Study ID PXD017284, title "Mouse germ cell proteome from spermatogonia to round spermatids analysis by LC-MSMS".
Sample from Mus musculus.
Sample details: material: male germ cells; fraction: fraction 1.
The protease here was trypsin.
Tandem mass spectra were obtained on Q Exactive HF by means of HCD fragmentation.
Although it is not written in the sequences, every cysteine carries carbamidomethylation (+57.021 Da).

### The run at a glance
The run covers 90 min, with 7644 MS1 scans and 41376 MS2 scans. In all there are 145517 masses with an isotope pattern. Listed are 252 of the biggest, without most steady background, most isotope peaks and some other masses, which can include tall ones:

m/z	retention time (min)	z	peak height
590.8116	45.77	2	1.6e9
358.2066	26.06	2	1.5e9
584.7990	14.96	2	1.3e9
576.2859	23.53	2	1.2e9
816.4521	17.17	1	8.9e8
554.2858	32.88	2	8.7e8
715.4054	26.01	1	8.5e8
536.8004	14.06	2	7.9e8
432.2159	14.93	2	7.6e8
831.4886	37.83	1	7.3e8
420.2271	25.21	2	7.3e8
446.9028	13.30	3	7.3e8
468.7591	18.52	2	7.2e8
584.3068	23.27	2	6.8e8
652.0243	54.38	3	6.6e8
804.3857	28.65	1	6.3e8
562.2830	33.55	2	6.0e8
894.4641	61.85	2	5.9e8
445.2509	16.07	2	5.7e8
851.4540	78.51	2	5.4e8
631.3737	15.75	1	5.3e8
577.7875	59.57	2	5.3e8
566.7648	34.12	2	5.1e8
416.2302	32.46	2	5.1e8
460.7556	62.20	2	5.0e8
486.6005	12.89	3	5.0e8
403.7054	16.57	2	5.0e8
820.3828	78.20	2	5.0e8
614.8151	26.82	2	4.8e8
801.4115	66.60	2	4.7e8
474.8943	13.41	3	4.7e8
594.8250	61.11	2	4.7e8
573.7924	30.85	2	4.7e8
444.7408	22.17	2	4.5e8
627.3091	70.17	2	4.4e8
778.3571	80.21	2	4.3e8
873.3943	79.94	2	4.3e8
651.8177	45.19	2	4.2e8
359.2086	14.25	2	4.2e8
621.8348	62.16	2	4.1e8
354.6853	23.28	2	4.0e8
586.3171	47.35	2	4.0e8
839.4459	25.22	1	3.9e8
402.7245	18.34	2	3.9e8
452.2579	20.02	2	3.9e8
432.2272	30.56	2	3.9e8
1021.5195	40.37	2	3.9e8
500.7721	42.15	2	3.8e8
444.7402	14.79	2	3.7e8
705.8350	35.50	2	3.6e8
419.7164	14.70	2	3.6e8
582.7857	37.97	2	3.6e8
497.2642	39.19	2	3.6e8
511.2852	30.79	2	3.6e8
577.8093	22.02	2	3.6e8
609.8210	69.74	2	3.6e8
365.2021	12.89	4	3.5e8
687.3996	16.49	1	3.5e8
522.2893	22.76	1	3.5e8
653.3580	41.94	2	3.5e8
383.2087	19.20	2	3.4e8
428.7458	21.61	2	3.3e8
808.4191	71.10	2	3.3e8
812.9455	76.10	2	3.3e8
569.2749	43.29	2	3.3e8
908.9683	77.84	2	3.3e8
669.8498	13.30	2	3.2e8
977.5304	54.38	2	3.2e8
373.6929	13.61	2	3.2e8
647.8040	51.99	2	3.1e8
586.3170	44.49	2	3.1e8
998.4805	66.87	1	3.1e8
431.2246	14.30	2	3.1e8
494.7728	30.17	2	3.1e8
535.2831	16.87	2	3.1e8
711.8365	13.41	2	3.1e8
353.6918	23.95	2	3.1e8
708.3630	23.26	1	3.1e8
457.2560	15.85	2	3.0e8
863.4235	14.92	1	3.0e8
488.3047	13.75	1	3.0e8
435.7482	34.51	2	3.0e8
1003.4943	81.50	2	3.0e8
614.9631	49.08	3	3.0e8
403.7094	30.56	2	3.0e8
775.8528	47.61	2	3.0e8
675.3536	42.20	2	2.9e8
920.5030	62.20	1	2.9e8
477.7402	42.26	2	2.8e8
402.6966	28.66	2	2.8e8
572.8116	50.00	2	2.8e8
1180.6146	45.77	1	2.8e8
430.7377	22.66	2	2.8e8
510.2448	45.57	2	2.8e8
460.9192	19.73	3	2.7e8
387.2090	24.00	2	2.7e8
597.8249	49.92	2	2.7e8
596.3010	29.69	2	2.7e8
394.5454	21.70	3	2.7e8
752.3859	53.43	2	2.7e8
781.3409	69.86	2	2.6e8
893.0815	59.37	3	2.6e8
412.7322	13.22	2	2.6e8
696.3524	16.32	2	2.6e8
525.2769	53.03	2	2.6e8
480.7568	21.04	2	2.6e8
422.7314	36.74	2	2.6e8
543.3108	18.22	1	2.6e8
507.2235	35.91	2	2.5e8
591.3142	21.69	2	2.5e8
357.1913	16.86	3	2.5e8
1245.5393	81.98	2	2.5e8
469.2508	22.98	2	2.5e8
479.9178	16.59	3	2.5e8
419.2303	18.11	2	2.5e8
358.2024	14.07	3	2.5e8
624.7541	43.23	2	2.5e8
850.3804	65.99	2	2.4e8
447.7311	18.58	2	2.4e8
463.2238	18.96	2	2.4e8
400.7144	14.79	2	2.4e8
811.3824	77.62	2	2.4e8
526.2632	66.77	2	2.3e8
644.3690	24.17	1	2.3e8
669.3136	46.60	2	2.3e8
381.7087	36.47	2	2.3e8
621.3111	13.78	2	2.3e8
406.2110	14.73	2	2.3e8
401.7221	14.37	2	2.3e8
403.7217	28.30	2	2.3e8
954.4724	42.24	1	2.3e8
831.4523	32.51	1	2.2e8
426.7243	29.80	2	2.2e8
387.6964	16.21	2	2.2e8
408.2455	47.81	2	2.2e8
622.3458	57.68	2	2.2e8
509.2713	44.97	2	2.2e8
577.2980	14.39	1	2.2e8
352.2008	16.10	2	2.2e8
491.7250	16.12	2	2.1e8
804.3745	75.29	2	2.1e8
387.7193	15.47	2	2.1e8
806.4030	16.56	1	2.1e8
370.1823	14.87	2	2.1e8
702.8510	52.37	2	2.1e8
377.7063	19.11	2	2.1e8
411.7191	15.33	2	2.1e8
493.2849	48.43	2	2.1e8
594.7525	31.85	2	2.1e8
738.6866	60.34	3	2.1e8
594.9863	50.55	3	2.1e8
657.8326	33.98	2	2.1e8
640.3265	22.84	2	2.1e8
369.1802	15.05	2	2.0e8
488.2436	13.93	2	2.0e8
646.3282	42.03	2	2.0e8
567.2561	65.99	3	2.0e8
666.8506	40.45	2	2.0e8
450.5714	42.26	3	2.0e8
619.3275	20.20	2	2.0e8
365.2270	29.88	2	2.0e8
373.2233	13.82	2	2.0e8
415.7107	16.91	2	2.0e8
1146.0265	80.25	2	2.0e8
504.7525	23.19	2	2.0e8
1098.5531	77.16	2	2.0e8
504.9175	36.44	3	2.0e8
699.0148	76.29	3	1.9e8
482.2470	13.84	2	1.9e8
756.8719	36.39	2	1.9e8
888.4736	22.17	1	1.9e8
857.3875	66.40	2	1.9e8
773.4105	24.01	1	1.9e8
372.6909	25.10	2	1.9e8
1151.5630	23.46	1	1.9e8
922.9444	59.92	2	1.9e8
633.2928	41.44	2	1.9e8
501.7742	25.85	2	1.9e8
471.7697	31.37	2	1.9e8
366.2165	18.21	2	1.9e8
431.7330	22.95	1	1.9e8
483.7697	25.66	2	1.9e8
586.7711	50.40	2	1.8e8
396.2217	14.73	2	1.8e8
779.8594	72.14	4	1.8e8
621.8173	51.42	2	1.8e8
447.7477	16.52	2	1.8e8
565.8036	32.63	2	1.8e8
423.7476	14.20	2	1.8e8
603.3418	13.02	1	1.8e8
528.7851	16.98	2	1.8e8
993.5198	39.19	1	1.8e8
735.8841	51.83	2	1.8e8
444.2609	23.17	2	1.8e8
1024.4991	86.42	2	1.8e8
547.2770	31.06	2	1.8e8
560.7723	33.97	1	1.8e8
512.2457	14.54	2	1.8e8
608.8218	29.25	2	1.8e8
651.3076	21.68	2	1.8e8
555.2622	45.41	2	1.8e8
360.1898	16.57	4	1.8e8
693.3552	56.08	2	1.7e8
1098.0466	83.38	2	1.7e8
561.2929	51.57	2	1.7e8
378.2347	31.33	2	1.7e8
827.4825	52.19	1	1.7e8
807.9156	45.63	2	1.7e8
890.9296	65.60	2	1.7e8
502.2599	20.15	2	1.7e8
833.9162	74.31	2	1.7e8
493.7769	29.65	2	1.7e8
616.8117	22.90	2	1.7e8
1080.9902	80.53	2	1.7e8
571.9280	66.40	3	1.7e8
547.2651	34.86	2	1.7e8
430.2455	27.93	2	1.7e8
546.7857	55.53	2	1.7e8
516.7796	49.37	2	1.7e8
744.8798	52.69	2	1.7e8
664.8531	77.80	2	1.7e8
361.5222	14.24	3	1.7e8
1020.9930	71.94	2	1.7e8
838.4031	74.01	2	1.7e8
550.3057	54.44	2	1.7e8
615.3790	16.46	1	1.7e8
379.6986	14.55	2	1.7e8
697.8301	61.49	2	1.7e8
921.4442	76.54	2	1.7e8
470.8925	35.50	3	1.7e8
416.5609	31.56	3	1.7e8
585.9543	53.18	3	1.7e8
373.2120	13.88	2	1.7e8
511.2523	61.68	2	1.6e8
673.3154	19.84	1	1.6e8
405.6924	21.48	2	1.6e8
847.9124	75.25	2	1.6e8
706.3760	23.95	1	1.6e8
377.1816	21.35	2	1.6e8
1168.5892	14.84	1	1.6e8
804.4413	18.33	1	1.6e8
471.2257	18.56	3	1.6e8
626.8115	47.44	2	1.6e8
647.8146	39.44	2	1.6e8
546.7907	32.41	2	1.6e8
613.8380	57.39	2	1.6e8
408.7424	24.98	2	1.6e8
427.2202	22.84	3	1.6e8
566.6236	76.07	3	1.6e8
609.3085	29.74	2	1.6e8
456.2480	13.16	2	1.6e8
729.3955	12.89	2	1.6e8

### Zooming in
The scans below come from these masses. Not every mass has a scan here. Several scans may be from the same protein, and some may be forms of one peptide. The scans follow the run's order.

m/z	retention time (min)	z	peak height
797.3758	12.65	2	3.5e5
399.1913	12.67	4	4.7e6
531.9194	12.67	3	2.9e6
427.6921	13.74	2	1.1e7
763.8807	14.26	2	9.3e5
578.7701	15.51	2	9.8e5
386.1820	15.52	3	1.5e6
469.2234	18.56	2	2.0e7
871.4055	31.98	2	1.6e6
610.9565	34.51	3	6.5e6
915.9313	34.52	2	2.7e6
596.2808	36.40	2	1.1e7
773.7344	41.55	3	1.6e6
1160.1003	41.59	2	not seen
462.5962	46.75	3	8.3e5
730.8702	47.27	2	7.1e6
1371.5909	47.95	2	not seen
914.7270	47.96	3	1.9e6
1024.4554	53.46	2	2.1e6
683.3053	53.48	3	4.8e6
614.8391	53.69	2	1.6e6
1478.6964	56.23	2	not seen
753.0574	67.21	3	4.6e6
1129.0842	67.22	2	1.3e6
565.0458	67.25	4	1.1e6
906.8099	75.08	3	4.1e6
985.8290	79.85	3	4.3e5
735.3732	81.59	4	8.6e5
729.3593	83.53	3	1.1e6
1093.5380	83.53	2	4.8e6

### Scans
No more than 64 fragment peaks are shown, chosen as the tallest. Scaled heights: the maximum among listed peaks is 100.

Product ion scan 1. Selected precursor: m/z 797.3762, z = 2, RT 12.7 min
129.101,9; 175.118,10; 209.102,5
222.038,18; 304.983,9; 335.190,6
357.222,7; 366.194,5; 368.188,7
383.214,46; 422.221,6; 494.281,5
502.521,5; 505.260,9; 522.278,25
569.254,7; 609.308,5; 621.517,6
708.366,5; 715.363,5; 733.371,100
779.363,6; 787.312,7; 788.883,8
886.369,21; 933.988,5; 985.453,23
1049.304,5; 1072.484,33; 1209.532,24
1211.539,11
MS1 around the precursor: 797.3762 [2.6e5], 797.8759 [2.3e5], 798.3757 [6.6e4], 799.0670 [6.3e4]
Fragment assignments: 175.118: y1 +R, 383.214: y3 +HA, 787.312: y6 +ECD, 886.369: y7 +V, 985.453: y8 +V, 1072.484: y9 +S, 1209.532: y10 +H, 522.278: b5, 609.308: b6 +S, 708.366: b7 +V, 1211.539: b11, 366.194: y3-NH3, 368.188: b4-NH3, 505.260: b5-NH3, 494.281: a5, 209.102: AH internal
Best hit: KANAHSVVECDHAR, probability 99%
Protein: Kinesin-like protein KIF11 (Kif11, Q6P9P6)

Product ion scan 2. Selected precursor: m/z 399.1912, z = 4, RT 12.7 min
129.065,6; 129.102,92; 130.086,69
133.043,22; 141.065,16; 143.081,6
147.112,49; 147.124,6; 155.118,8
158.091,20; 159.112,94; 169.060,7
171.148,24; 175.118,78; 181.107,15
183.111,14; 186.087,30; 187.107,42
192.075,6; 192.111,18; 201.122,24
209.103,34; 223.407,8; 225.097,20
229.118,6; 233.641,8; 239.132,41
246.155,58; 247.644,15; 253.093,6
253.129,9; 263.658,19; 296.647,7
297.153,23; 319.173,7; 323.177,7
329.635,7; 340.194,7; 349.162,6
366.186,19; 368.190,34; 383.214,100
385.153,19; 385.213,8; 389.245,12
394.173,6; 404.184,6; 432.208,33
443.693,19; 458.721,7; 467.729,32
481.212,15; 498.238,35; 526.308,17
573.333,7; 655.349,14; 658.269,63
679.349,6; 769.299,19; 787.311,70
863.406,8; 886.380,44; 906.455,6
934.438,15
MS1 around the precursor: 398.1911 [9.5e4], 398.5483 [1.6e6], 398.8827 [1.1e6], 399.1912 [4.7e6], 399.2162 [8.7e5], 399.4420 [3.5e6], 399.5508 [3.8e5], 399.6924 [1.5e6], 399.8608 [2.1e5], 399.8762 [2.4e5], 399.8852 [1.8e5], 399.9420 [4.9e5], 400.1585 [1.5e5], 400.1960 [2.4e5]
The same neutral mass as scan 1, in a different charge state and at about the same time. Recurring here: that scan's y1, y3, y6 and y7.
Fragment assignments: 175.118: y1 +R, 246.155: y2 +A, 383.214: y3 +H, 192.111: y3++, 498.238: y4 +D, 658.269: y5 +C, 329.635: y5++, 787.311: y6 +E, 886.380: y7 +V, 443.693: y7++, 385.213: b4, 158.091: y1-NH3, 366.186: y3-NH3, 481.212: y4-NH3, 769.299: y6-H2O, 385.153: y6-H2O++, 183.111: b2-NH3, 297.153: b3-NH3, 368.190: b4-NH3, 253.129: b5-NH3++, 296.647: b6-NH3++, 159.112: SV-CO internal, 181.107: AH-CO internal, 186.087: AN internal, 187.107: SV internal, 201.122: VE-CO internal, 209.103: AH internal, 225.097: HS internal, 229.118: VE internal, 253.093: DH internal, 133.043: imm(C(cam))
Best hit: KANAHSVVECDHAR, probability 99%
Protein: Kinesin-like protein KIF11 (Kif11, Q6P9P6)

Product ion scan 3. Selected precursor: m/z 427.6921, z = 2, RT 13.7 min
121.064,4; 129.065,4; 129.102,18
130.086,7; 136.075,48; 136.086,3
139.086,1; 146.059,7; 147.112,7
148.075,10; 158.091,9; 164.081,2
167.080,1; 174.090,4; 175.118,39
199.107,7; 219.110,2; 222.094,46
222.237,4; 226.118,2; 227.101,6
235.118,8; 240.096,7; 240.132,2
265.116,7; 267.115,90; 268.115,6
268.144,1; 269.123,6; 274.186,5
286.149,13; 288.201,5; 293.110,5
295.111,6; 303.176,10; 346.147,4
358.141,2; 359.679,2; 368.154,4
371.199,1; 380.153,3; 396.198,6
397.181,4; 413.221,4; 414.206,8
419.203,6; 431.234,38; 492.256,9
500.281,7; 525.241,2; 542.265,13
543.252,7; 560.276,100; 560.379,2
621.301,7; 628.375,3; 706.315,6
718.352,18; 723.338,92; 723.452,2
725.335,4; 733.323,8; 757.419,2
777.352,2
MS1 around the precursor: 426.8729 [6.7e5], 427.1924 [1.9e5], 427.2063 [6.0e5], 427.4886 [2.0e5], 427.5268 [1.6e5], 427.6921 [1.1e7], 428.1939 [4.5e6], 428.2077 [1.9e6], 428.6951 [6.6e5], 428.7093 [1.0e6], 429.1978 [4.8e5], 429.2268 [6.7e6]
Fragment assignments: 175.118: y1 +R, 560.276: y5, 295.111: b2 +FM(ox), 158.091: y1-NH3, 414.206: y4-H2O, 542.265: y5-H2O, 543.252: y5-NH3, 267.115: a2
Best hit: FM(ox)QAEGR, probability 50%; FM(ox)QEAGR, probability 5%; something else, probability 45%
Protein: Tumor necrosis factor receptor type 1-associated DEATH domain protein (Tradd, Q3U0V2), if the peptide is right

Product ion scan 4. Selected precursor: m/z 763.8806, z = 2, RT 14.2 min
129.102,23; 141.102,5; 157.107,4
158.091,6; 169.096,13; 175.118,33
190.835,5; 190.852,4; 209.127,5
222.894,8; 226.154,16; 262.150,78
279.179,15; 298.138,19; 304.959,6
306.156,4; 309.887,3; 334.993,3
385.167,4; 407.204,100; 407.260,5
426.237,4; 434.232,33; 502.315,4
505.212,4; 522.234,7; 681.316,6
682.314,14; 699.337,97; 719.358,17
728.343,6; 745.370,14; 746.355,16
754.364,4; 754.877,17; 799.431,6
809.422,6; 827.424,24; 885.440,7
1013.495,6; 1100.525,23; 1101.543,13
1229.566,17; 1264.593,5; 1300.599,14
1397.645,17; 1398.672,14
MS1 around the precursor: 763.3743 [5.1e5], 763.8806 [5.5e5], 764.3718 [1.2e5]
Fragment assignments: 175.118: y1 +R, 262.150: y2 +S, 699.337: y6, 885.440: y8 +SV, 1013.495: y10 +GA, 1100.525: y11 +S, 1229.566: y12 +E, 1300.599: y13 +A, 1397.645: y14 +P, 226.154: b2 +KP, 426.237: b4 +AE, 728.343: b8, 827.424: b9 +V, 1264.593: b13, 157.107: y1-H2O, 158.091: y1-NH3, 681.316: y6-H2O, 682.314: y6-NH3, 209.127: b2-NH3, 279.179: b3-H2O, 809.422: b9-H2O, 799.431: a9, 754.364: prec-H2O++, 754.877: prec-NH3++, 141.102: PA-CO internal, 169.096: PA internal, 298.138: PAE internal, 385.167: PAES internal
Best hit: KPAESGASVPPQDSR selected as M+1, probability 99%
Protein: Epsin-2 (Epn2, Q8CHU3)

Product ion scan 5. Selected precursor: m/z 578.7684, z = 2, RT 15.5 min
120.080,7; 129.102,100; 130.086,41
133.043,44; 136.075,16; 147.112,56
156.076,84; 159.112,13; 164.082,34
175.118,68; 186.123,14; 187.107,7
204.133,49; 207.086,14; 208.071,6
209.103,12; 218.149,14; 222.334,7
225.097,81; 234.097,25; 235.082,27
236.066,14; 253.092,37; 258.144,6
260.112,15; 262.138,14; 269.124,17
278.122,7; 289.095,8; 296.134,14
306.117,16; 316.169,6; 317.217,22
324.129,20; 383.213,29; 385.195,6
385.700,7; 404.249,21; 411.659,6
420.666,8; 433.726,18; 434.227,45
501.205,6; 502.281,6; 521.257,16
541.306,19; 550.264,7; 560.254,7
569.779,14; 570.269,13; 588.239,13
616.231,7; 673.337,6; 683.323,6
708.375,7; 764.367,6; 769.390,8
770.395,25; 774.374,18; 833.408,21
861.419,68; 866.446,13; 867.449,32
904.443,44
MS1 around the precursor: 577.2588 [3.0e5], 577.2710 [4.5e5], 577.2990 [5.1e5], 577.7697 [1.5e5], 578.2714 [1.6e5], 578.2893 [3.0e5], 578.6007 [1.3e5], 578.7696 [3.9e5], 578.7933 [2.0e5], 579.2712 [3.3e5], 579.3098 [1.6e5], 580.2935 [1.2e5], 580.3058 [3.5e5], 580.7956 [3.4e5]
Fragment assignments: 147.112: y1 +K, 204.133: y2 +G, 317.217: y3 +L, 404.249: y4 +S, 541.306: y5 +H, 833.408: y7 +YE, 904.443: y8 +A, 521.257: y9++ +H, 253.092: b2 +N(deam)H, 324.129: b3 +A, 616.231: b5 +YE, 420.666: b7++ +HS, 129.102: y1-H2O, 130.086: y1-NH3, 186.123: y2-H2O, 187.107: y2-NH3, 235.082: b2-H2O, 236.066: b2-NH3, 306.117: b3-H2O, 411.659: b7-H2O++, 225.097: a2, 296.134: a3, 588.239: a5, 258.144: SLG internal, 501.205: HAYE internal, 136.075: imm(Y)
Best hit: N(deam)HAYEHSLGK, probability 99%
Protein: Perilipin-3 (Plin3, Q9DBG5)

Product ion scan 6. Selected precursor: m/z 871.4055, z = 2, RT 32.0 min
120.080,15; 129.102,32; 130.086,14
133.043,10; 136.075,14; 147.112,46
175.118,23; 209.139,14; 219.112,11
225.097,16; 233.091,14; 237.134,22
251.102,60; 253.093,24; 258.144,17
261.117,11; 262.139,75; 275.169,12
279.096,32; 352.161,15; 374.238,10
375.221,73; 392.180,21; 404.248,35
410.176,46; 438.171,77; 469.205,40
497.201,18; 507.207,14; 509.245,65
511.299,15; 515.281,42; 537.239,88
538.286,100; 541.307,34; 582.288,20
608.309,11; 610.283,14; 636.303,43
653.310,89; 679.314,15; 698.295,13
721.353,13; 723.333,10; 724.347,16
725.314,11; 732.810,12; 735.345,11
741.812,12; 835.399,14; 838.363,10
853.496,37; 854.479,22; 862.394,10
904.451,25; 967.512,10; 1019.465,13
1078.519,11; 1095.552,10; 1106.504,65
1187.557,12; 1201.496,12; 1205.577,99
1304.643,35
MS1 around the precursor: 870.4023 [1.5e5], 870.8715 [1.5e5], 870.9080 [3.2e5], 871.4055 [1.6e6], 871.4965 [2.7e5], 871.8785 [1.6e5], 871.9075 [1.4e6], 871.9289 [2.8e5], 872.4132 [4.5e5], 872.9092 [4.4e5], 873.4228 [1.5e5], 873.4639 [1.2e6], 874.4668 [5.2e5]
Fragment assignments: 147.112: y1 +K, 404.248: y4 +GSL, 541.307: y5 +H, 904.451: y8 +FSE, 1019.465: y9 +D, 1106.504: y10 +S, 1205.577: y11 +V, 1304.643: y12 +V, 721.353: y13++ +H, 438.171: b4, 537.239: b5 +V, 636.303: b6 +V, 723.333: b7 +S, 838.363: b8 +D, 1201.496: b11 +FSE, 698.295: b13++ +HG, 741.812: b14++ +S, 129.102: y1-H2O, 130.086: y1-NH3, 1187.557: y11-H2O, 732.810: b14-H2O++, 410.176: a4, 509.245: a5, 608.309: a6, 862.394: prec-H2O++, 258.144: GSL internal, 352.161: DHV internal, 120.080: imm(F)
Best hit: GQDHVVSDFSEHGSLK, probability 99%
Protein: Delta-1-pyrroline-5-carboxylate synthase (Aldh18a1, Q9Z110)

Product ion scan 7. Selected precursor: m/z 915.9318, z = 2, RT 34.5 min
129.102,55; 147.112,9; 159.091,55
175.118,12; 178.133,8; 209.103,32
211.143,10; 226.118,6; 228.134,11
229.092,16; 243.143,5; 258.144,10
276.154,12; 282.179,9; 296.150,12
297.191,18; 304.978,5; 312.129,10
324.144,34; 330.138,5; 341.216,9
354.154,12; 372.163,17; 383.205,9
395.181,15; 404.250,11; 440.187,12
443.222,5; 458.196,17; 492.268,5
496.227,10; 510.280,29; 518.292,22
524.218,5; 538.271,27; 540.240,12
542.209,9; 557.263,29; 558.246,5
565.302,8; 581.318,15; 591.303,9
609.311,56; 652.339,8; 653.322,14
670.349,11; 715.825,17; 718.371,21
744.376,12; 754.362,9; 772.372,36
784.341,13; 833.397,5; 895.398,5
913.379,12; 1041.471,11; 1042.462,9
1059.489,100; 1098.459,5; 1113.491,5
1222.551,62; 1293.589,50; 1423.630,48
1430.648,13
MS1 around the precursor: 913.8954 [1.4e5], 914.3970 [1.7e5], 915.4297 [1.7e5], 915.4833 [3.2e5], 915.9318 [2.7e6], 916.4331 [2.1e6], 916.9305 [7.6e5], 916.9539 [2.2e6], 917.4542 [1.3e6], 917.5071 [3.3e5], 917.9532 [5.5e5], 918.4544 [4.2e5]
Fragment assignments: 147.112: y1 +K, 276.154: y2 +E, 404.250: y3 +K, 518.292: y4 +N, 718.371: y6 +AE, 833.397: y7 +D, 1059.489: y9 +PE, 1222.551: y10 +Y, 1293.589: y11 +A, 1430.648: y12 +H, 715.825: y12++, 538.271: b4, 609.311: b5 +A, 772.372: b6 +Y, 1113.491: b9 +PED, 129.102: y1-H2O, 258.144: y2-H2O, 1041.471: y9-H2O, 1042.462: y9-NH3, 383.205: b3-H2O, 591.303: b5-H2O, 754.362: b6-H2O, 510.280: a4, 581.318: a5, 744.376: a6, 209.103: HA internal, 243.143: NK internal, 296.150: WH-CO internal, 324.144: WH internal, 372.163: HAY internal, 395.181: WHA internal, 443.222: AENK internal, 496.227: TWHA internal, 542.209: PEDAE internal, 558.246: WHAY internal, 159.091: imm(W)
Best hit: LTWHAYPEDAENKEK, probability 99%
Protein: Chromobox protein homolog 5 (Cbx5, Q61686)

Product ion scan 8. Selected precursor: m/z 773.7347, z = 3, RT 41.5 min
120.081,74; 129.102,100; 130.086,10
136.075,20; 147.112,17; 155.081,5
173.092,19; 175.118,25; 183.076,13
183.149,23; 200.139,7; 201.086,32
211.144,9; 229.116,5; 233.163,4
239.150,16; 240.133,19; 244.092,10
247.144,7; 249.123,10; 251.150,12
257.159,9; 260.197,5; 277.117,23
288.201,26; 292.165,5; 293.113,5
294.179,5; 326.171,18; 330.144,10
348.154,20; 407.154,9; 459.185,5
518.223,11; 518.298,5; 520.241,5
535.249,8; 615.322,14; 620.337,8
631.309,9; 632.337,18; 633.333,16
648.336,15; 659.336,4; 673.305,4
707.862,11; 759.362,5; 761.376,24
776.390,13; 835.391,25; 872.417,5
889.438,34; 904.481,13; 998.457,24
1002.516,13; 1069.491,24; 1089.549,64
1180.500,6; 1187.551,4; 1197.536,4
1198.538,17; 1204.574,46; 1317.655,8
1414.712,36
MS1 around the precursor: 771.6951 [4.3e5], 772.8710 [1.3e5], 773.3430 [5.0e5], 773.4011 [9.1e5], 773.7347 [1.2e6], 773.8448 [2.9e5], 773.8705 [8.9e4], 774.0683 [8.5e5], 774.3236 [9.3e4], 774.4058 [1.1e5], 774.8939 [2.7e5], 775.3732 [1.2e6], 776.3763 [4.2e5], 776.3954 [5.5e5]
Fragment assignments: 175.118: y1 +R, 288.201: y2 +L, 518.298: y4 +TE, 632.337: y5 +N, 761.376: y6 +E, 889.438: y7 +Q, 1002.516: y8 +I, 1089.549: y9 +S, 1204.574: y10 +N(deam), 1317.655: y11 +L, 659.336: y11++, 1414.712: y12 +P, 707.862: y12++, 633.333: y16+++, 292.165: b2 +KY, 535.249: b4 +EN, 648.336: b5 +I, 776.390: b6 +Q, 904.481: b7 +K, 615.322: b10++ +PLN(deam), 872.417: y7-NH3, 1187.551: y10-NH3, 518.223: b4-NH3, 631.309: b5-NH3, 759.362: b6-NH3, 620.337: a5, 183.149: PL-CO internal, 211.144: PL internal, 229.116: LN(deam) internal, 244.092: EN internal, 257.159: QK internal, 293.113: YE internal, 326.171: PLN(deam) internal, 407.154: YEN internal, 520.241: YENI internal, 136.075: imm(Y)
Best hit: KYENIQKPLN(deam)SIQENTELR selected as M+1, probability 90%
Protein: Kinesin-like protein KIF11 (Kif11, Q6P9P6)

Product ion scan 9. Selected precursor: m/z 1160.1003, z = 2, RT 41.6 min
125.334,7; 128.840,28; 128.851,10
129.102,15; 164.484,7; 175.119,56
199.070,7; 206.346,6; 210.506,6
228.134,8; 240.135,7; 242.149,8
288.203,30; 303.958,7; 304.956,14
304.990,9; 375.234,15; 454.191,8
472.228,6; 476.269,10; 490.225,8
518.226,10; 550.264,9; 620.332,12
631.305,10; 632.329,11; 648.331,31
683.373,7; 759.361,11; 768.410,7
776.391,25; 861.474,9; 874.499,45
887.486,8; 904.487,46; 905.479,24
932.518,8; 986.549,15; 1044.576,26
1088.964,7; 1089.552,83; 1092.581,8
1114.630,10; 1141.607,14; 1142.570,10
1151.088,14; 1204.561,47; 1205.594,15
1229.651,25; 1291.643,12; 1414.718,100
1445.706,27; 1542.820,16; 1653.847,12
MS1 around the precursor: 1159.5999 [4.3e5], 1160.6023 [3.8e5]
Fragment assignments: 175.119: y1 +R, 288.203: y2 +L, 632.329: y5 +NTE, 1089.552: y9, 1414.718: y12 +PLN(deam), 1542.820: y13 +K, 648.331: b5, 776.391: b6 +Q, 904.487: b7 +K, 1114.630: b9 +PL, 1229.651: b10 +N(deam), 1653.847: y14-NH3, 518.226: b4-NH3, 631.305: b5-NH3, 759.361: b6-NH3, 1151.088: prec-NH3++, 228.134: NI internal, 242.149: IQ internal
Best hit: KYENIQKPLN(deam)SIQENTELR selected as M+1, probability 90%
Protein: Kinesin-like protein KIF11 (Kif11, Q6P9P6)

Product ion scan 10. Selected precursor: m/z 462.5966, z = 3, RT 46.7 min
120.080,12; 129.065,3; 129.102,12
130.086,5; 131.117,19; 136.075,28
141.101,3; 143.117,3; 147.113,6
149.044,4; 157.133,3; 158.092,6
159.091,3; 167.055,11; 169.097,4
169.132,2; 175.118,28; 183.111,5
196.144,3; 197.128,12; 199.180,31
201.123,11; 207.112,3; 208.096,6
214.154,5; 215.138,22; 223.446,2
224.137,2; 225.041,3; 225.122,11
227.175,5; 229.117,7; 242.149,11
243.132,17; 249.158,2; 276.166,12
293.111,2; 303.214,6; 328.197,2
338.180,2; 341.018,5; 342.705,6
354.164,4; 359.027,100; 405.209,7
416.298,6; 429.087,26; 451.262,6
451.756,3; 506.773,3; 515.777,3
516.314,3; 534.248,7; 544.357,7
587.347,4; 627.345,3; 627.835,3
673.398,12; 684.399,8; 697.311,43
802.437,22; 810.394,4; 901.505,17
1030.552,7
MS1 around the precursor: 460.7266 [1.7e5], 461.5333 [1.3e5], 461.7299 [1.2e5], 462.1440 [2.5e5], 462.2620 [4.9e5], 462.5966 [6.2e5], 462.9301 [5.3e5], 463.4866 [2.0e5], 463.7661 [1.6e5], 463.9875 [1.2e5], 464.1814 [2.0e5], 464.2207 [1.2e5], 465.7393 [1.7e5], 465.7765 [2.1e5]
Fragment assignments: 175.118: y1 +R, 303.214: y2 +K, 416.298: y3 +L, 544.357: y4 +Q, 673.398: y5 +E, 802.437: y6 +E, 901.505: y7 +V, 451.262: y7++, 1030.552: y8 +E, 515.777: y8++, 242.149: b2 +LQ, 158.092: y1-NH3, 328.197: y5-H2O++, 506.773: y8-H2O++, 627.345: y10-H2O++, 627.835: y10-NH3++, 224.137: b2-H2O, 225.122: b2-NH3, 214.154: a2
Best hit: LQLEVEEQLKR selected as M+1, probability 99%
Protein: HAUS augmin-like complex subunit 4 (Haus4, Q8BFT2)

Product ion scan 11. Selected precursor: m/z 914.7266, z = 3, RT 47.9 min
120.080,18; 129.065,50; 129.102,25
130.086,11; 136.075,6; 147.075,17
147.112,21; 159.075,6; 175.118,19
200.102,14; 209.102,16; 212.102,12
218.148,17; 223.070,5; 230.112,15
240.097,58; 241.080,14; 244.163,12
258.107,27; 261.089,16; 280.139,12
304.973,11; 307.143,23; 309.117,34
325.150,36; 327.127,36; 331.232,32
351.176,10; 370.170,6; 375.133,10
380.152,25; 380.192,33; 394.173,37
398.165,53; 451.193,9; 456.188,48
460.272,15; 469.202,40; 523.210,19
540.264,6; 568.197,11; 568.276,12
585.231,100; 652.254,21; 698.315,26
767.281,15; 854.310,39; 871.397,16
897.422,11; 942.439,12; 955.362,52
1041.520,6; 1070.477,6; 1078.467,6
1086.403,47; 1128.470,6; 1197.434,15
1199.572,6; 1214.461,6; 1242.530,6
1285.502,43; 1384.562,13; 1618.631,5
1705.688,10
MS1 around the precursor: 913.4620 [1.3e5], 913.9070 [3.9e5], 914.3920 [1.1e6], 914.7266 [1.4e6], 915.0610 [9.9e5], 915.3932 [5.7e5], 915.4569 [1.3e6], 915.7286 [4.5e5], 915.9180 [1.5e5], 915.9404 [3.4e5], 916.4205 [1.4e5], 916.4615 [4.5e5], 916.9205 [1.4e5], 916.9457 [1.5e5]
Fragment assignments: 147.112: y1 +K, 307.143: y2 +C, 394.173: y3 +S, 523.210: y4 +E, 652.254: y5 +E, 767.281: y6 +D, 854.310: y7 +S, 955.362: y8 +T, 1086.403: y9 +M, 1214.461: y10 +Q, 1285.502: y11 +A, 1384.562: y12 +V, 1618.631: y14 +SF, 1705.688: y15 +S, 1078.467: y19++, 1242.530: y23++, 258.107: b2 +EQ, 129.102: y1-H2O, 130.086: y1-NH3, 375.133: y6-H2O++, 1197.434: y10-NH3, 240.097: b2-H2O, 241.080: b2-NH3, 327.127: b3-H2O, 398.165: b4-H2O, 469.202: b5-H2O, 568.276: b6-H2O, 230.112: a2, 159.075: SA internal, 200.102: AQ internal, 120.080: imm(F)
Best hit: EQSAAVANQHSSFVAQMTSDEESCK selected as M+1, probability 98%
Protein: Kinesin-like protein KIF11 (Kif11, Q6P9P6)

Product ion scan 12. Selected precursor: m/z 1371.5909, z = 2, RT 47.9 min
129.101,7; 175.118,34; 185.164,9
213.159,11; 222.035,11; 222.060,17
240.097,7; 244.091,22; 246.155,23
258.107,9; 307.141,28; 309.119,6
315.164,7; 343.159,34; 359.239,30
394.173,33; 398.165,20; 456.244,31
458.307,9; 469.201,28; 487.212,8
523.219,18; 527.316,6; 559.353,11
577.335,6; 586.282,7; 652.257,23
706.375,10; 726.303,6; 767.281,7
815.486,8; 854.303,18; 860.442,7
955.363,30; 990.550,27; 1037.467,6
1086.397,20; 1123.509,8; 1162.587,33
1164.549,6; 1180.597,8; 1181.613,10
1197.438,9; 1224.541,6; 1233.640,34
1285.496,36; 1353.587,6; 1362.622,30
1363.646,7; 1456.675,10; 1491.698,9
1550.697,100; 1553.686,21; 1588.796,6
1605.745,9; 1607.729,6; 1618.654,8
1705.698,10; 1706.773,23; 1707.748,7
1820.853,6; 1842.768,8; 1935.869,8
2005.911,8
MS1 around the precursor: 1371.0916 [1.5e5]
Fragment assignments: 307.141: y2 +CK, 394.173: y3 +S, 523.219: y4 +E, 652.257: y5 +E, 767.281: y6 +D, 854.303: y7 +S, 955.363: y8 +T, 1086.397: y9 +M, 1285.496: y11 +AQ, 1618.654: y14 +SFV, 1705.698: y15 +S, 1842.768: y16 +H, 258.107: b2 +EQ, 487.212: b5 +SAA, 586.282: b6 +V, 1123.509: b11, 1456.675: b14 +SFV, 129.101: y1-H2O, 1197.438: y10-NH3, 240.097: b2-H2O, 398.165: b4-H2O, 469.201: b5-H2O
Best hit: EQSAAVANQHSSFVAQMTSDEESCK selected as M+1, probability 99%
Protein: Kinesin-like protein KIF11 (Kif11, Q6P9P6)

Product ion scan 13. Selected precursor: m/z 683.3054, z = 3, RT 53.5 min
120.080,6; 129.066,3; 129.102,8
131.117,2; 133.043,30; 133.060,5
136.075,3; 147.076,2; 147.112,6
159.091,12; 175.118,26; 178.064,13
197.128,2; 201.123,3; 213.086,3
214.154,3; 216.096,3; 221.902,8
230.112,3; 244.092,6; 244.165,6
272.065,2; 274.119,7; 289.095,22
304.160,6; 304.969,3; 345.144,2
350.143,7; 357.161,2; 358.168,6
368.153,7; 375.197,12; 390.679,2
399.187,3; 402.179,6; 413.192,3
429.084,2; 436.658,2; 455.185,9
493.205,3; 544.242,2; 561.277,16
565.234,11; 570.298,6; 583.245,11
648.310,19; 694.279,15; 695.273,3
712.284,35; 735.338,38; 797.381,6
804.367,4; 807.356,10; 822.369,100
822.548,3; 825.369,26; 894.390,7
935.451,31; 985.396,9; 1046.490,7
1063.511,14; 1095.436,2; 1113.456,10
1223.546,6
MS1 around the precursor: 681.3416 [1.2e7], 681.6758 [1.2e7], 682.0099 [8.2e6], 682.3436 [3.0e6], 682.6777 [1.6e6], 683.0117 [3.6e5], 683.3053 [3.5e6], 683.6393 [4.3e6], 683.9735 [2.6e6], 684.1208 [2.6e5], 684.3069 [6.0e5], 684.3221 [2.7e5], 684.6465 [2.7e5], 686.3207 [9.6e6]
Fragment assignments: 175.118: y1 +R, 304.160: y2 +E, 375.197: y3 +A, 561.277: y4 +W, 648.310: y5 +S, 735.338: y6 +S, 822.369: y7 +S, 935.451: y8 +L, 1063.511: y9 +Q, 1223.546: y10 +C, 368.153: b3 +ETH, 455.185: b4 +S, 583.245: b5 +Q, 712.284: b6 +E, 825.369: b7 +L, 413.192: b7++, 985.396: b8 +C, 493.205: b8++, 1113.456: b9 +Q, 358.168: y3-NH3, 544.242: y4-NH3, 804.367: y7-H2O, 1046.490: y9-NH3, 213.086: b2-H2O, 350.143: b3-H2O, 565.234: b5-H2O, 694.279: b6-H2O, 807.356: b7-H2O, 1095.436: b9-H2O, 201.123: LS internal, 216.096: SQ internal, 274.119: LC internal, 289.095: CQ internal, 402.179: LCQ internal, 133.043: imm(C(cam)), 159.091: imm(W)
Best hit: ETHSQELCQLSSSWAER, probability 99%
Protein: Kinesin-like protein KIF11 (Kif11, Q6P9P6)

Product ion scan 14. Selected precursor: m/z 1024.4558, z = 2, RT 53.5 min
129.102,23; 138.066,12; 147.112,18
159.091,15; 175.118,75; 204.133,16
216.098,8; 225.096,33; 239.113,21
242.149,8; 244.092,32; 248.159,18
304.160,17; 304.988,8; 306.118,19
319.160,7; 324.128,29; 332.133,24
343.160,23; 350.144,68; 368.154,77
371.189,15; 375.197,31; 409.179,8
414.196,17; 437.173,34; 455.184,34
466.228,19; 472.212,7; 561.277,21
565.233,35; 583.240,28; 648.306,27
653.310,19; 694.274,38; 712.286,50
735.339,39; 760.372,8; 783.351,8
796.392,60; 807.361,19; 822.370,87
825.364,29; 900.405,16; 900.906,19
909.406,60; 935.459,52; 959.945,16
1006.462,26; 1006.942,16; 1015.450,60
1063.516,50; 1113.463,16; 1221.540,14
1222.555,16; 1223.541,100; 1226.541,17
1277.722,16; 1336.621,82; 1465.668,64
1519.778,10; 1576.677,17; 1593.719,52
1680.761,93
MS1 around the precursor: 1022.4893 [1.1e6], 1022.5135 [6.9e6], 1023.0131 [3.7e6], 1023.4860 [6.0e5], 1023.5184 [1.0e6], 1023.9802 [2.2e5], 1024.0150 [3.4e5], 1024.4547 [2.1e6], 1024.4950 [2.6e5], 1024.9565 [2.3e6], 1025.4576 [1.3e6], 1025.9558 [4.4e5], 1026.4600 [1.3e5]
The same neutral mass as scan 13, at another charge and at about the same time. Recurring here: that scan's y3, y4, y5, y6, y7, y8, y9 and y10.
Fragment assignments: 175.118: y1 +R, 304.160: y2 +E, 375.197: y3 +A, 561.277: y4 +W, 648.306: y5 +S, 735.339: y6 +S, 822.370: y7 +S, 935.459: y8 +L, 1063.516: y9 +Q, 1223.541: y10 +C, 1336.621: y11 +L, 1465.668: y12 +E, 1593.719: y13 +Q, 1680.761: y14 +S, 909.406: y15++ +H, 959.945: y16++ +T, 368.154: b3 +ETH, 455.184: b4 +S, 583.240: b5 +Q, 712.286: b6 +E, 825.364: b7 +L, 1113.463: b9 +CQ, 1226.541: b10 +L, 1576.677: y13-NH3, 900.405: y15-H2O++, 900.906: y15-NH3++, 350.144: b3-H2O, 437.173: b4-H2O, 565.233: b5-H2O, 694.274: b6-H2O, 807.361: b7-H2O, 1015.450: prec-H2O++, 216.098: SQ internal, 225.096: HS internal, 239.113: TH internal, 242.149: QL internal, 371.189: QEL internal, 159.091: imm(W)
Best hit: ETHSQELCQLSSSWAER, probability 99%
Protein: Kinesin-like protein KIF11 (Kif11, Q6P9P6)

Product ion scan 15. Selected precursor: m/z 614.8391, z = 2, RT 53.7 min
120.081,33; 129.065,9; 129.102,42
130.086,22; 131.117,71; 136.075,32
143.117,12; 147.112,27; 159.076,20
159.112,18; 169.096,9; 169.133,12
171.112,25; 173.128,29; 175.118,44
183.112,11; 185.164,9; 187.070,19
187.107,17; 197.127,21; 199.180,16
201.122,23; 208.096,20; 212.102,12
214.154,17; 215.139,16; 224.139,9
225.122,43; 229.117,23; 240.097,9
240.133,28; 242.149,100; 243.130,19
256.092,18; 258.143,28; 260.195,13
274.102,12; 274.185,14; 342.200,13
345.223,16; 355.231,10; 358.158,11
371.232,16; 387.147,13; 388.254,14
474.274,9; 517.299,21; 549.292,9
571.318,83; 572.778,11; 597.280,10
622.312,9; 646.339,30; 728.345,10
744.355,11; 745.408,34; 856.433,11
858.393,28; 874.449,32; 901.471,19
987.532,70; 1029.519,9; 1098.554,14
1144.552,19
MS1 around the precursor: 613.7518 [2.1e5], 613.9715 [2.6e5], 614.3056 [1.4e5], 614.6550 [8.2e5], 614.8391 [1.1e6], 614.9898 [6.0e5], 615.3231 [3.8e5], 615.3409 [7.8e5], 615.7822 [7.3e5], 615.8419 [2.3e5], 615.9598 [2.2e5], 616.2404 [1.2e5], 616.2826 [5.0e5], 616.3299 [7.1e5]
Fragment assignments: 147.112: y1 +K, 260.195: y2 +L, 388.254: y3 +Q, 517.299: y4 +E, 646.339: y5 +E, 745.408: y6 +V, 874.449: y7 +E, 987.532: y8 +L, 242.149: b2 +LQ, 355.231: b3 +L, 129.102: y1-H2O, 130.086: y1-NH3, 371.232: y3-NH3, 856.433: y7-H2O, 1098.554: y9-NH3, 549.292: y9-H2O++, 224.139: b2-H2O, 225.122: b2-NH3, 214.154: a2, 342.200: LEV internal, 358.158: EVE internal, 387.147: EEQ internal
Best hit: LQLEVEEQLK, probability 99%
Protein: HAUS augmin-like complex subunit 4 (Haus4, Q8BFT2)

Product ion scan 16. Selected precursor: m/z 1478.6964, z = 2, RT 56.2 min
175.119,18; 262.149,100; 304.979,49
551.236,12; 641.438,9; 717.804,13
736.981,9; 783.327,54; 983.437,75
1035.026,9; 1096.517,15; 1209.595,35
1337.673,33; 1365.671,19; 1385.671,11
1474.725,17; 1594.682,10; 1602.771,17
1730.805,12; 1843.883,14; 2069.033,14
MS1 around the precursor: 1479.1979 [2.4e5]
Fragment assignments: 175.119: y1 +R, 262.149: y2 +S, 551.236: y5 +SSD, 783.327: y7 +TM, 983.437: y9 +TV, 1096.517: y10 +I, 1209.595: y11 +L, 1337.673: y12 +Q, 1474.725: y13 +H, 1602.771: y14 +Q, 1730.805: y15 +Q, 2069.033: y18 +PQL, 1035.026: y18++, 1843.883: b16-NH3
Best hit: LTEDEEGNPQLQQHQLITVTMSSDSR, probability 90%
Protein: Pyruvate dehydrogenase protein X component, mitochondrial (Pdhx, Q8BKZ9)

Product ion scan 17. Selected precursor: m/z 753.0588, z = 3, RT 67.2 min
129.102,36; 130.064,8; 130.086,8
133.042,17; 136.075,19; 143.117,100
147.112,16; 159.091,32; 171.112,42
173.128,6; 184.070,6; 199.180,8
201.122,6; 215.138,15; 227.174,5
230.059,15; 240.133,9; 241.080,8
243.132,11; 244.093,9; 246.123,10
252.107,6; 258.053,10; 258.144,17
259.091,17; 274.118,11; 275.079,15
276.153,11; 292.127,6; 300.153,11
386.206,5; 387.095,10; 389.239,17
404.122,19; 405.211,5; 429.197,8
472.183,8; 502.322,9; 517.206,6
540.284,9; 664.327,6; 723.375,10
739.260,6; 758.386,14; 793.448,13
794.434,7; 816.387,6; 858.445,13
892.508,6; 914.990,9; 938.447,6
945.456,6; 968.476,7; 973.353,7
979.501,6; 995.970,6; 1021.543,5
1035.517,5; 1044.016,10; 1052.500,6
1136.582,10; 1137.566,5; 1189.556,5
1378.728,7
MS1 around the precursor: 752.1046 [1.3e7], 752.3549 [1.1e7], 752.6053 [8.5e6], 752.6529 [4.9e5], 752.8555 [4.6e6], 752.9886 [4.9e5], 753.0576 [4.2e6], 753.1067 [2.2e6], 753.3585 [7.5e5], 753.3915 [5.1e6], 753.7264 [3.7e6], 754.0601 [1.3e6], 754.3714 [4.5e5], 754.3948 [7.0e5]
Fragment assignments: 147.112: y1 +K, 276.153: y2 +E, 389.239: y3 +L, 502.322: y4 +I, 793.448: y6 +YQ, 892.508: y7 +V, 1021.543: y8 +E, 1136.582: y9 +D, 1378.728: y11 +NK, 758.386: y12++ +H, 858.445: y14++ +TV, 914.990: y15++ +I, 979.501: y16++ +E, 1044.016: y17++ +E, 171.112: b2 +GL, 300.153: b3 +E, 429.197: b4 +E, 129.102: y1-H2O, 130.086: y1-NH3, 258.144: y2-H2O, 1035.517: y17-NH3++, 143.117: a2, 173.128: TV-CO internal, 199.180: IL-CO internal, 201.122: TV internal, 215.138: IT internal, 227.174: IL internal, 241.080: EE-H2O internal, 243.132: LE internal, 252.107: HN internal, 259.091: EE internal, 292.127: YQ internal, 405.211: YQI internal, 136.075: imm(Y)
Best hit: GLEEITVHNKDEVYQILEK, probability 99%
Protein: Kinesin-like protein KIF11 (Kif11, Q6P9P6)

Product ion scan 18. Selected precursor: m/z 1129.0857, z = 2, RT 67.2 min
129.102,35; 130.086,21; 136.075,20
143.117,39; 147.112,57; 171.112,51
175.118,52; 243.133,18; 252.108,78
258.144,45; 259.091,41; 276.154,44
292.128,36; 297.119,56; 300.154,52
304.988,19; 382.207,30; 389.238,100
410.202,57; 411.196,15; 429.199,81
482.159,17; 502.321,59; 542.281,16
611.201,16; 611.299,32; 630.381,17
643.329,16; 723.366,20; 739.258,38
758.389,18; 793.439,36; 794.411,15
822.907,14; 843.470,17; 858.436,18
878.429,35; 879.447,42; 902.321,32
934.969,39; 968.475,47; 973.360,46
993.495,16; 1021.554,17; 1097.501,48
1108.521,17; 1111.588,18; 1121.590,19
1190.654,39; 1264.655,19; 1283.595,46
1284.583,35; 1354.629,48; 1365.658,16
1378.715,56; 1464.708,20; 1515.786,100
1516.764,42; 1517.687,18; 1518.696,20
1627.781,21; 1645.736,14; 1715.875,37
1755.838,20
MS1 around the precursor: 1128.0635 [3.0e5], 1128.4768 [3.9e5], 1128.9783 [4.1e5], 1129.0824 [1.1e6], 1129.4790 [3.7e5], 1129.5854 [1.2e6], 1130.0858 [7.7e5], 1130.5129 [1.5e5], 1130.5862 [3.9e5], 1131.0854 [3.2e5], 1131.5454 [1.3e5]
The same neutral mass as scan 17, in a different charge state and at about the same time. Shared peaks include that scan's y2, y3, y4, y6, y8, y11, y12++ and y14++.
Fragment assignments: 147.112: y1 +K, 276.154: y2 +E, 389.238: y3 +L, 502.321: y4 +I, 630.381: y5 +Q, 793.439: y6 +Y, 1021.554: y8 +EV, 1264.655: y10 +KD, 1378.715: y11 +N, 1515.786: y12 +H, 758.389: y12++, 1715.875: y14 +TV, 858.436: y14++, 171.112: b2 +GL, 300.154: b3 +E, 429.199: b4 +E, 542.281: b5 +I, 643.329: b6 +T, 879.447: b8 +VH, 993.495: b9 +N, 1121.590: b10 +K, 1365.658: b12 +DE, 1464.708: b13 +V, 1627.781: b14 +Y, 1755.838: b15 +Q, 878.429: b15++, 934.969: b16++ +I, 129.102: y1-H2O, 130.086: y1-NH3, 258.144: y2-H2O, 143.117: a2, 243.133: LE internal, 252.108: HN internal, 259.091: EE internal, 292.128: YQ internal, 136.075: imm(Y)
Best hit: GLEEITVHNKDEVYQILEK, probability 99%
Protein: Kinesin-like protein KIF11 (Kif11, Q6P9P6)

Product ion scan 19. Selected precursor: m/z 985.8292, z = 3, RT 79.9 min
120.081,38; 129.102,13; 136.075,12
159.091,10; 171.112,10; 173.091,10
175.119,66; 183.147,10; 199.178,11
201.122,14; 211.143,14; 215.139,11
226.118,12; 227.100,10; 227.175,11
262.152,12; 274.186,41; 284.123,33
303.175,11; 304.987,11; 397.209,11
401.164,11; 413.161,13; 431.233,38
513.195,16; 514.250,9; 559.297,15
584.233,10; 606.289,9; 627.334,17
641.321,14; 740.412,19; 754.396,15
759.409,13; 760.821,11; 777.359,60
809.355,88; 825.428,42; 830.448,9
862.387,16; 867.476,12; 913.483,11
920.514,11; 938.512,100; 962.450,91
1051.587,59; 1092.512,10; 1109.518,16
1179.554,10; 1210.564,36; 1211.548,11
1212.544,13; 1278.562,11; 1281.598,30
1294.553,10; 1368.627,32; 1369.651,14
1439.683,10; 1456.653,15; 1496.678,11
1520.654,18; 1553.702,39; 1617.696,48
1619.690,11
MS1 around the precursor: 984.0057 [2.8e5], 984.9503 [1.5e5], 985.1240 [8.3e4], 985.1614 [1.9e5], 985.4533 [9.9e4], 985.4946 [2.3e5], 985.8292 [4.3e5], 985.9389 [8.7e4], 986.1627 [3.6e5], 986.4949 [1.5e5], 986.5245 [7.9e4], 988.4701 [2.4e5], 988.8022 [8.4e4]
Fragment assignments: 175.119: y1 +R, 303.175: y2 +Q, 431.233: y3 +Q, 559.297: y4 +Q, 759.409: y6 +SL, 830.448: y7 +A, 1092.512: y9 +DM(ox), 1179.554: y10 +S, 1294.553: y11 +D, 1520.654: y13 +PE, 760.821: y13++, 1617.696: y14 +P, 809.355: y14++, 211.143: b2 +LP, 754.396: b7, 867.476: b8 +L, 938.512: b9 +A, 1051.587: b10 +L, 913.483: y8-CH4SO, 1456.653: y13-CH4SO, 1553.702: y14-CH4SO, 777.359: y14-CH4SO++, 920.514: b9-H2O, 183.147: a2, 173.091: AT internal, 199.178: LI-CO internal, 201.122: SL internal, 215.139: LT internal, 227.100: PE internal, 227.175: LI internal
Best hit: LPLTEAELALIATPPEDSDM(ox)ASLQQQR selected as M+2, probability 99%
Protein: Perilipin-3 (Plin3, Q9DBG5)

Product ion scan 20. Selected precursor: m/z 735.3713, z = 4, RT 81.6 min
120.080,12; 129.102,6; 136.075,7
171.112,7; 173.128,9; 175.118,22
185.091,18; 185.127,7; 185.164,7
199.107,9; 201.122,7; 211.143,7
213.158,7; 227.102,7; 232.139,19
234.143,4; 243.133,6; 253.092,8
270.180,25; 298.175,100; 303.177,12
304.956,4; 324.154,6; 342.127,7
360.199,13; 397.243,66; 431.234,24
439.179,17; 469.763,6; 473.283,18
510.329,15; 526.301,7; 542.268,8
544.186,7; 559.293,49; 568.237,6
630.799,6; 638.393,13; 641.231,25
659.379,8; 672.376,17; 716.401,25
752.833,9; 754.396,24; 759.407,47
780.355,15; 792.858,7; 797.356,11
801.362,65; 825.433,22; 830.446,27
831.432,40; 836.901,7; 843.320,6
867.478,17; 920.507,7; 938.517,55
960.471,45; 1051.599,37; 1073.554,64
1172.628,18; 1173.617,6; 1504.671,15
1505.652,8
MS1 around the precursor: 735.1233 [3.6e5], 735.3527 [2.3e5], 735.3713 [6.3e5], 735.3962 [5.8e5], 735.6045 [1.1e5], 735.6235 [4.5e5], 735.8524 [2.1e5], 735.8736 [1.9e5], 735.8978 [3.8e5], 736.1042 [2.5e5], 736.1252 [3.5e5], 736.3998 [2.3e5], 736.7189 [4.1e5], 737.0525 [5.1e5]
Fragment assignments: 175.118: y1 +R, 303.177: y2 +Q, 431.234: y3 +Q, 559.293: y4 +Q, 672.376: y5 +L, 759.407: y6 +S, 830.446: y7 +A, 1504.671: y13, 752.833: y13++, 801.362: y14++ +P, 211.143: b2 +LP, 754.396: b7, 867.478: b8 +L, 938.517: b9 +A, 1051.599: b10 +L, 542.268: y4-NH3, 920.507: b9-H2O, 324.154: PPE internal, 342.127: PED internal, 439.179: PPED internal, 544.186: PEDSD internal
Best hit: LPLTEAELALIATPPEDSDMASLQQQR selected as M+1, probability 99%
Protein: Perilipin-3 (Plin3, Q9DBG5)

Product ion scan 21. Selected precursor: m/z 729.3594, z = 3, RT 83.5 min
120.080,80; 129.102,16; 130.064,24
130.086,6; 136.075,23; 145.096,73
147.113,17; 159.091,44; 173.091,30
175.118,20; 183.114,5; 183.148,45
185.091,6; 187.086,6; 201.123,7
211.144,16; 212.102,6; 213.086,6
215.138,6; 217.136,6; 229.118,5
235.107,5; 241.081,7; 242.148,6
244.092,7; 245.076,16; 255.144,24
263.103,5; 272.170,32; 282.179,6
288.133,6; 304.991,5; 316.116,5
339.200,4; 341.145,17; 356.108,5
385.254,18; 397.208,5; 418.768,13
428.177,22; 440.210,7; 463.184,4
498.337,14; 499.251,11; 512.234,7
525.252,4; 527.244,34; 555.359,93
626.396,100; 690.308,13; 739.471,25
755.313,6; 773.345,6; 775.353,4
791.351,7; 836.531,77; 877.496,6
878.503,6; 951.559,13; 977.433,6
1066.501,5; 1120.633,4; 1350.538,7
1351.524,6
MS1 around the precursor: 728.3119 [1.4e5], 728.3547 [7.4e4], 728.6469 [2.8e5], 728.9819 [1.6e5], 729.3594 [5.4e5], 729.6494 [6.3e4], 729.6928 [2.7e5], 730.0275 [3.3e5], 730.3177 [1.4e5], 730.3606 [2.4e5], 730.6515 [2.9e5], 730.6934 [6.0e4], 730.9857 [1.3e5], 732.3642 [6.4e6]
Fragment assignments: 175.118: y1 +R, 272.170: y2 +P, 385.254: y3 +I, 498.337: y4 +I, 555.359: y5 +G, 626.396: y6 +A, 739.471: y7 +L, 836.531: y8 +P, 418.768: y8++, 951.559: y9 +D, 185.091: b2 +SP, 428.177: b4 +NE, 527.244: b5 +V, 690.308: b6 +Y, 791.351: b7 +T, 977.433: b8 +W, 1350.538: b11 +EED, 255.144: y2-NH3, 773.345: b7-H2O, 499.251: a5, 183.148: PL-CO internal, 201.123: EV-CO internal, 211.144: PL internal, 212.102: PN internal, 213.086: DP internal, 229.118: EV internal, 242.148: LAG internal, 244.092: NE internal, 245.076: ED internal, 282.179: PLA internal, 288.133: TW internal, 339.200: PLAG internal, 341.145: PNE internal, 397.208: DPLA internal, 440.210: PNEV internal, 136.075: imm(Y), 159.091: imm(W)
Best hit: SPNEVYTWEEDPLAGIIPR, probability 99%
Protein: Kinesin-like protein KIF11 (Kif11, Q6P9P6)

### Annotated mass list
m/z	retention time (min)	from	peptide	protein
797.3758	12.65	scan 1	KANAHSVVECDHAR	Kif11
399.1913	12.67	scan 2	KANAHSVVECDHAR	Kif11
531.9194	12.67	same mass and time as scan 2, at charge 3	KANAHSVVECDHAR	Kif11
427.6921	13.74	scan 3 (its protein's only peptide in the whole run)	FM(ox)QAEGR (only a guess)	Tradd, if the peptide is right (rests on one peptide)
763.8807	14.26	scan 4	KPAESGASVPPQDSR selected as M+1	Epn2
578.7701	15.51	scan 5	N(deam)HAYEHSLGK	Plin3
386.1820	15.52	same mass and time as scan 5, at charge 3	N(deam)HAYEHSLGK	Plin3
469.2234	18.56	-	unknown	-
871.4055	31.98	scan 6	GQDHVVSDFSEHGSLK	Aldh18a1
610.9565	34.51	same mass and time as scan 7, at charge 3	LTWHAYPEDAENKEK	Cbx5
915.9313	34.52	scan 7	LTWHAYPEDAENKEK	Cbx5
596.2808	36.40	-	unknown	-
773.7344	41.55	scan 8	KYENIQKPLN(deam)SIQENTELR selected as M+1	Kif11
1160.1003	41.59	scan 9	KYENIQKPLN(deam)SIQENTELR selected as M+1	Kif11
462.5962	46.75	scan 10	LQLEVEEQLKR selected as M+1	Haus4
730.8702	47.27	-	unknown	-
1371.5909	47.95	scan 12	EQSAAVANQHSSFVAQMTSDEESCK selected as M+1	Kif11
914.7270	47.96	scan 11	EQSAAVANQHSSFVAQMTSDEESCK selected as M+1	Kif11
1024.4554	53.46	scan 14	ETHSQELCQLSSSWAER	Kif11
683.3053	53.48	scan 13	ETHSQELCQLSSSWAER	Kif11
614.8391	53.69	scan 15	LQLEVEEQLK	Haus4
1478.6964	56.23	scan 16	LTEDEEGNPQLQQHQLITVTMSSDSR	Pdhx
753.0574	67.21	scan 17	GLEEITVHNKDEVYQILEK	Kif11
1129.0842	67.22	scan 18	GLEEITVHNKDEVYQILEK	Kif11
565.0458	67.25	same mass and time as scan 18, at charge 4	GLEEITVHNKDEVYQILEK	Kif11
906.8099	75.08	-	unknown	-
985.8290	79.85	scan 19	LPLTEAELALIATPPEDSDM(ox)ASLQQQR selected as M+2	Plin3
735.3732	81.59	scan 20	LPLTEAELALIATPPEDSDMASLQQQR selected as M+1	Plin3
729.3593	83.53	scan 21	SPNEVYTWEEDPLAGIIPR	Kif11
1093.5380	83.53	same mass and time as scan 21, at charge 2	SPNEVYTWEEDPLAGIIPR	Kif11

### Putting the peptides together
- Scans 1, 2, 8, 9, 11, 12, 13, 14, 17, 18 and 21: 6 peptides of Kinesin-like protein KIF11 (Kif11, Q6P9P6). These scans cover residues 33-46, 119-137, 197-215, 715-731, 738-756 and 867-891 of its 1052 residues.
- Scans 5, 19 and 20: 2 peptides of Perilipin-3 (Plin3, Q9DBG5). These scans cover residues 208-234 and 252-261 of its 437 residues.
- Scans 10 and 15: 2 peptides of HAUS augmin-like complex subunit 4 (Haus4, Q8BFT2). These scans cover residues 164-174 of its 363 residues.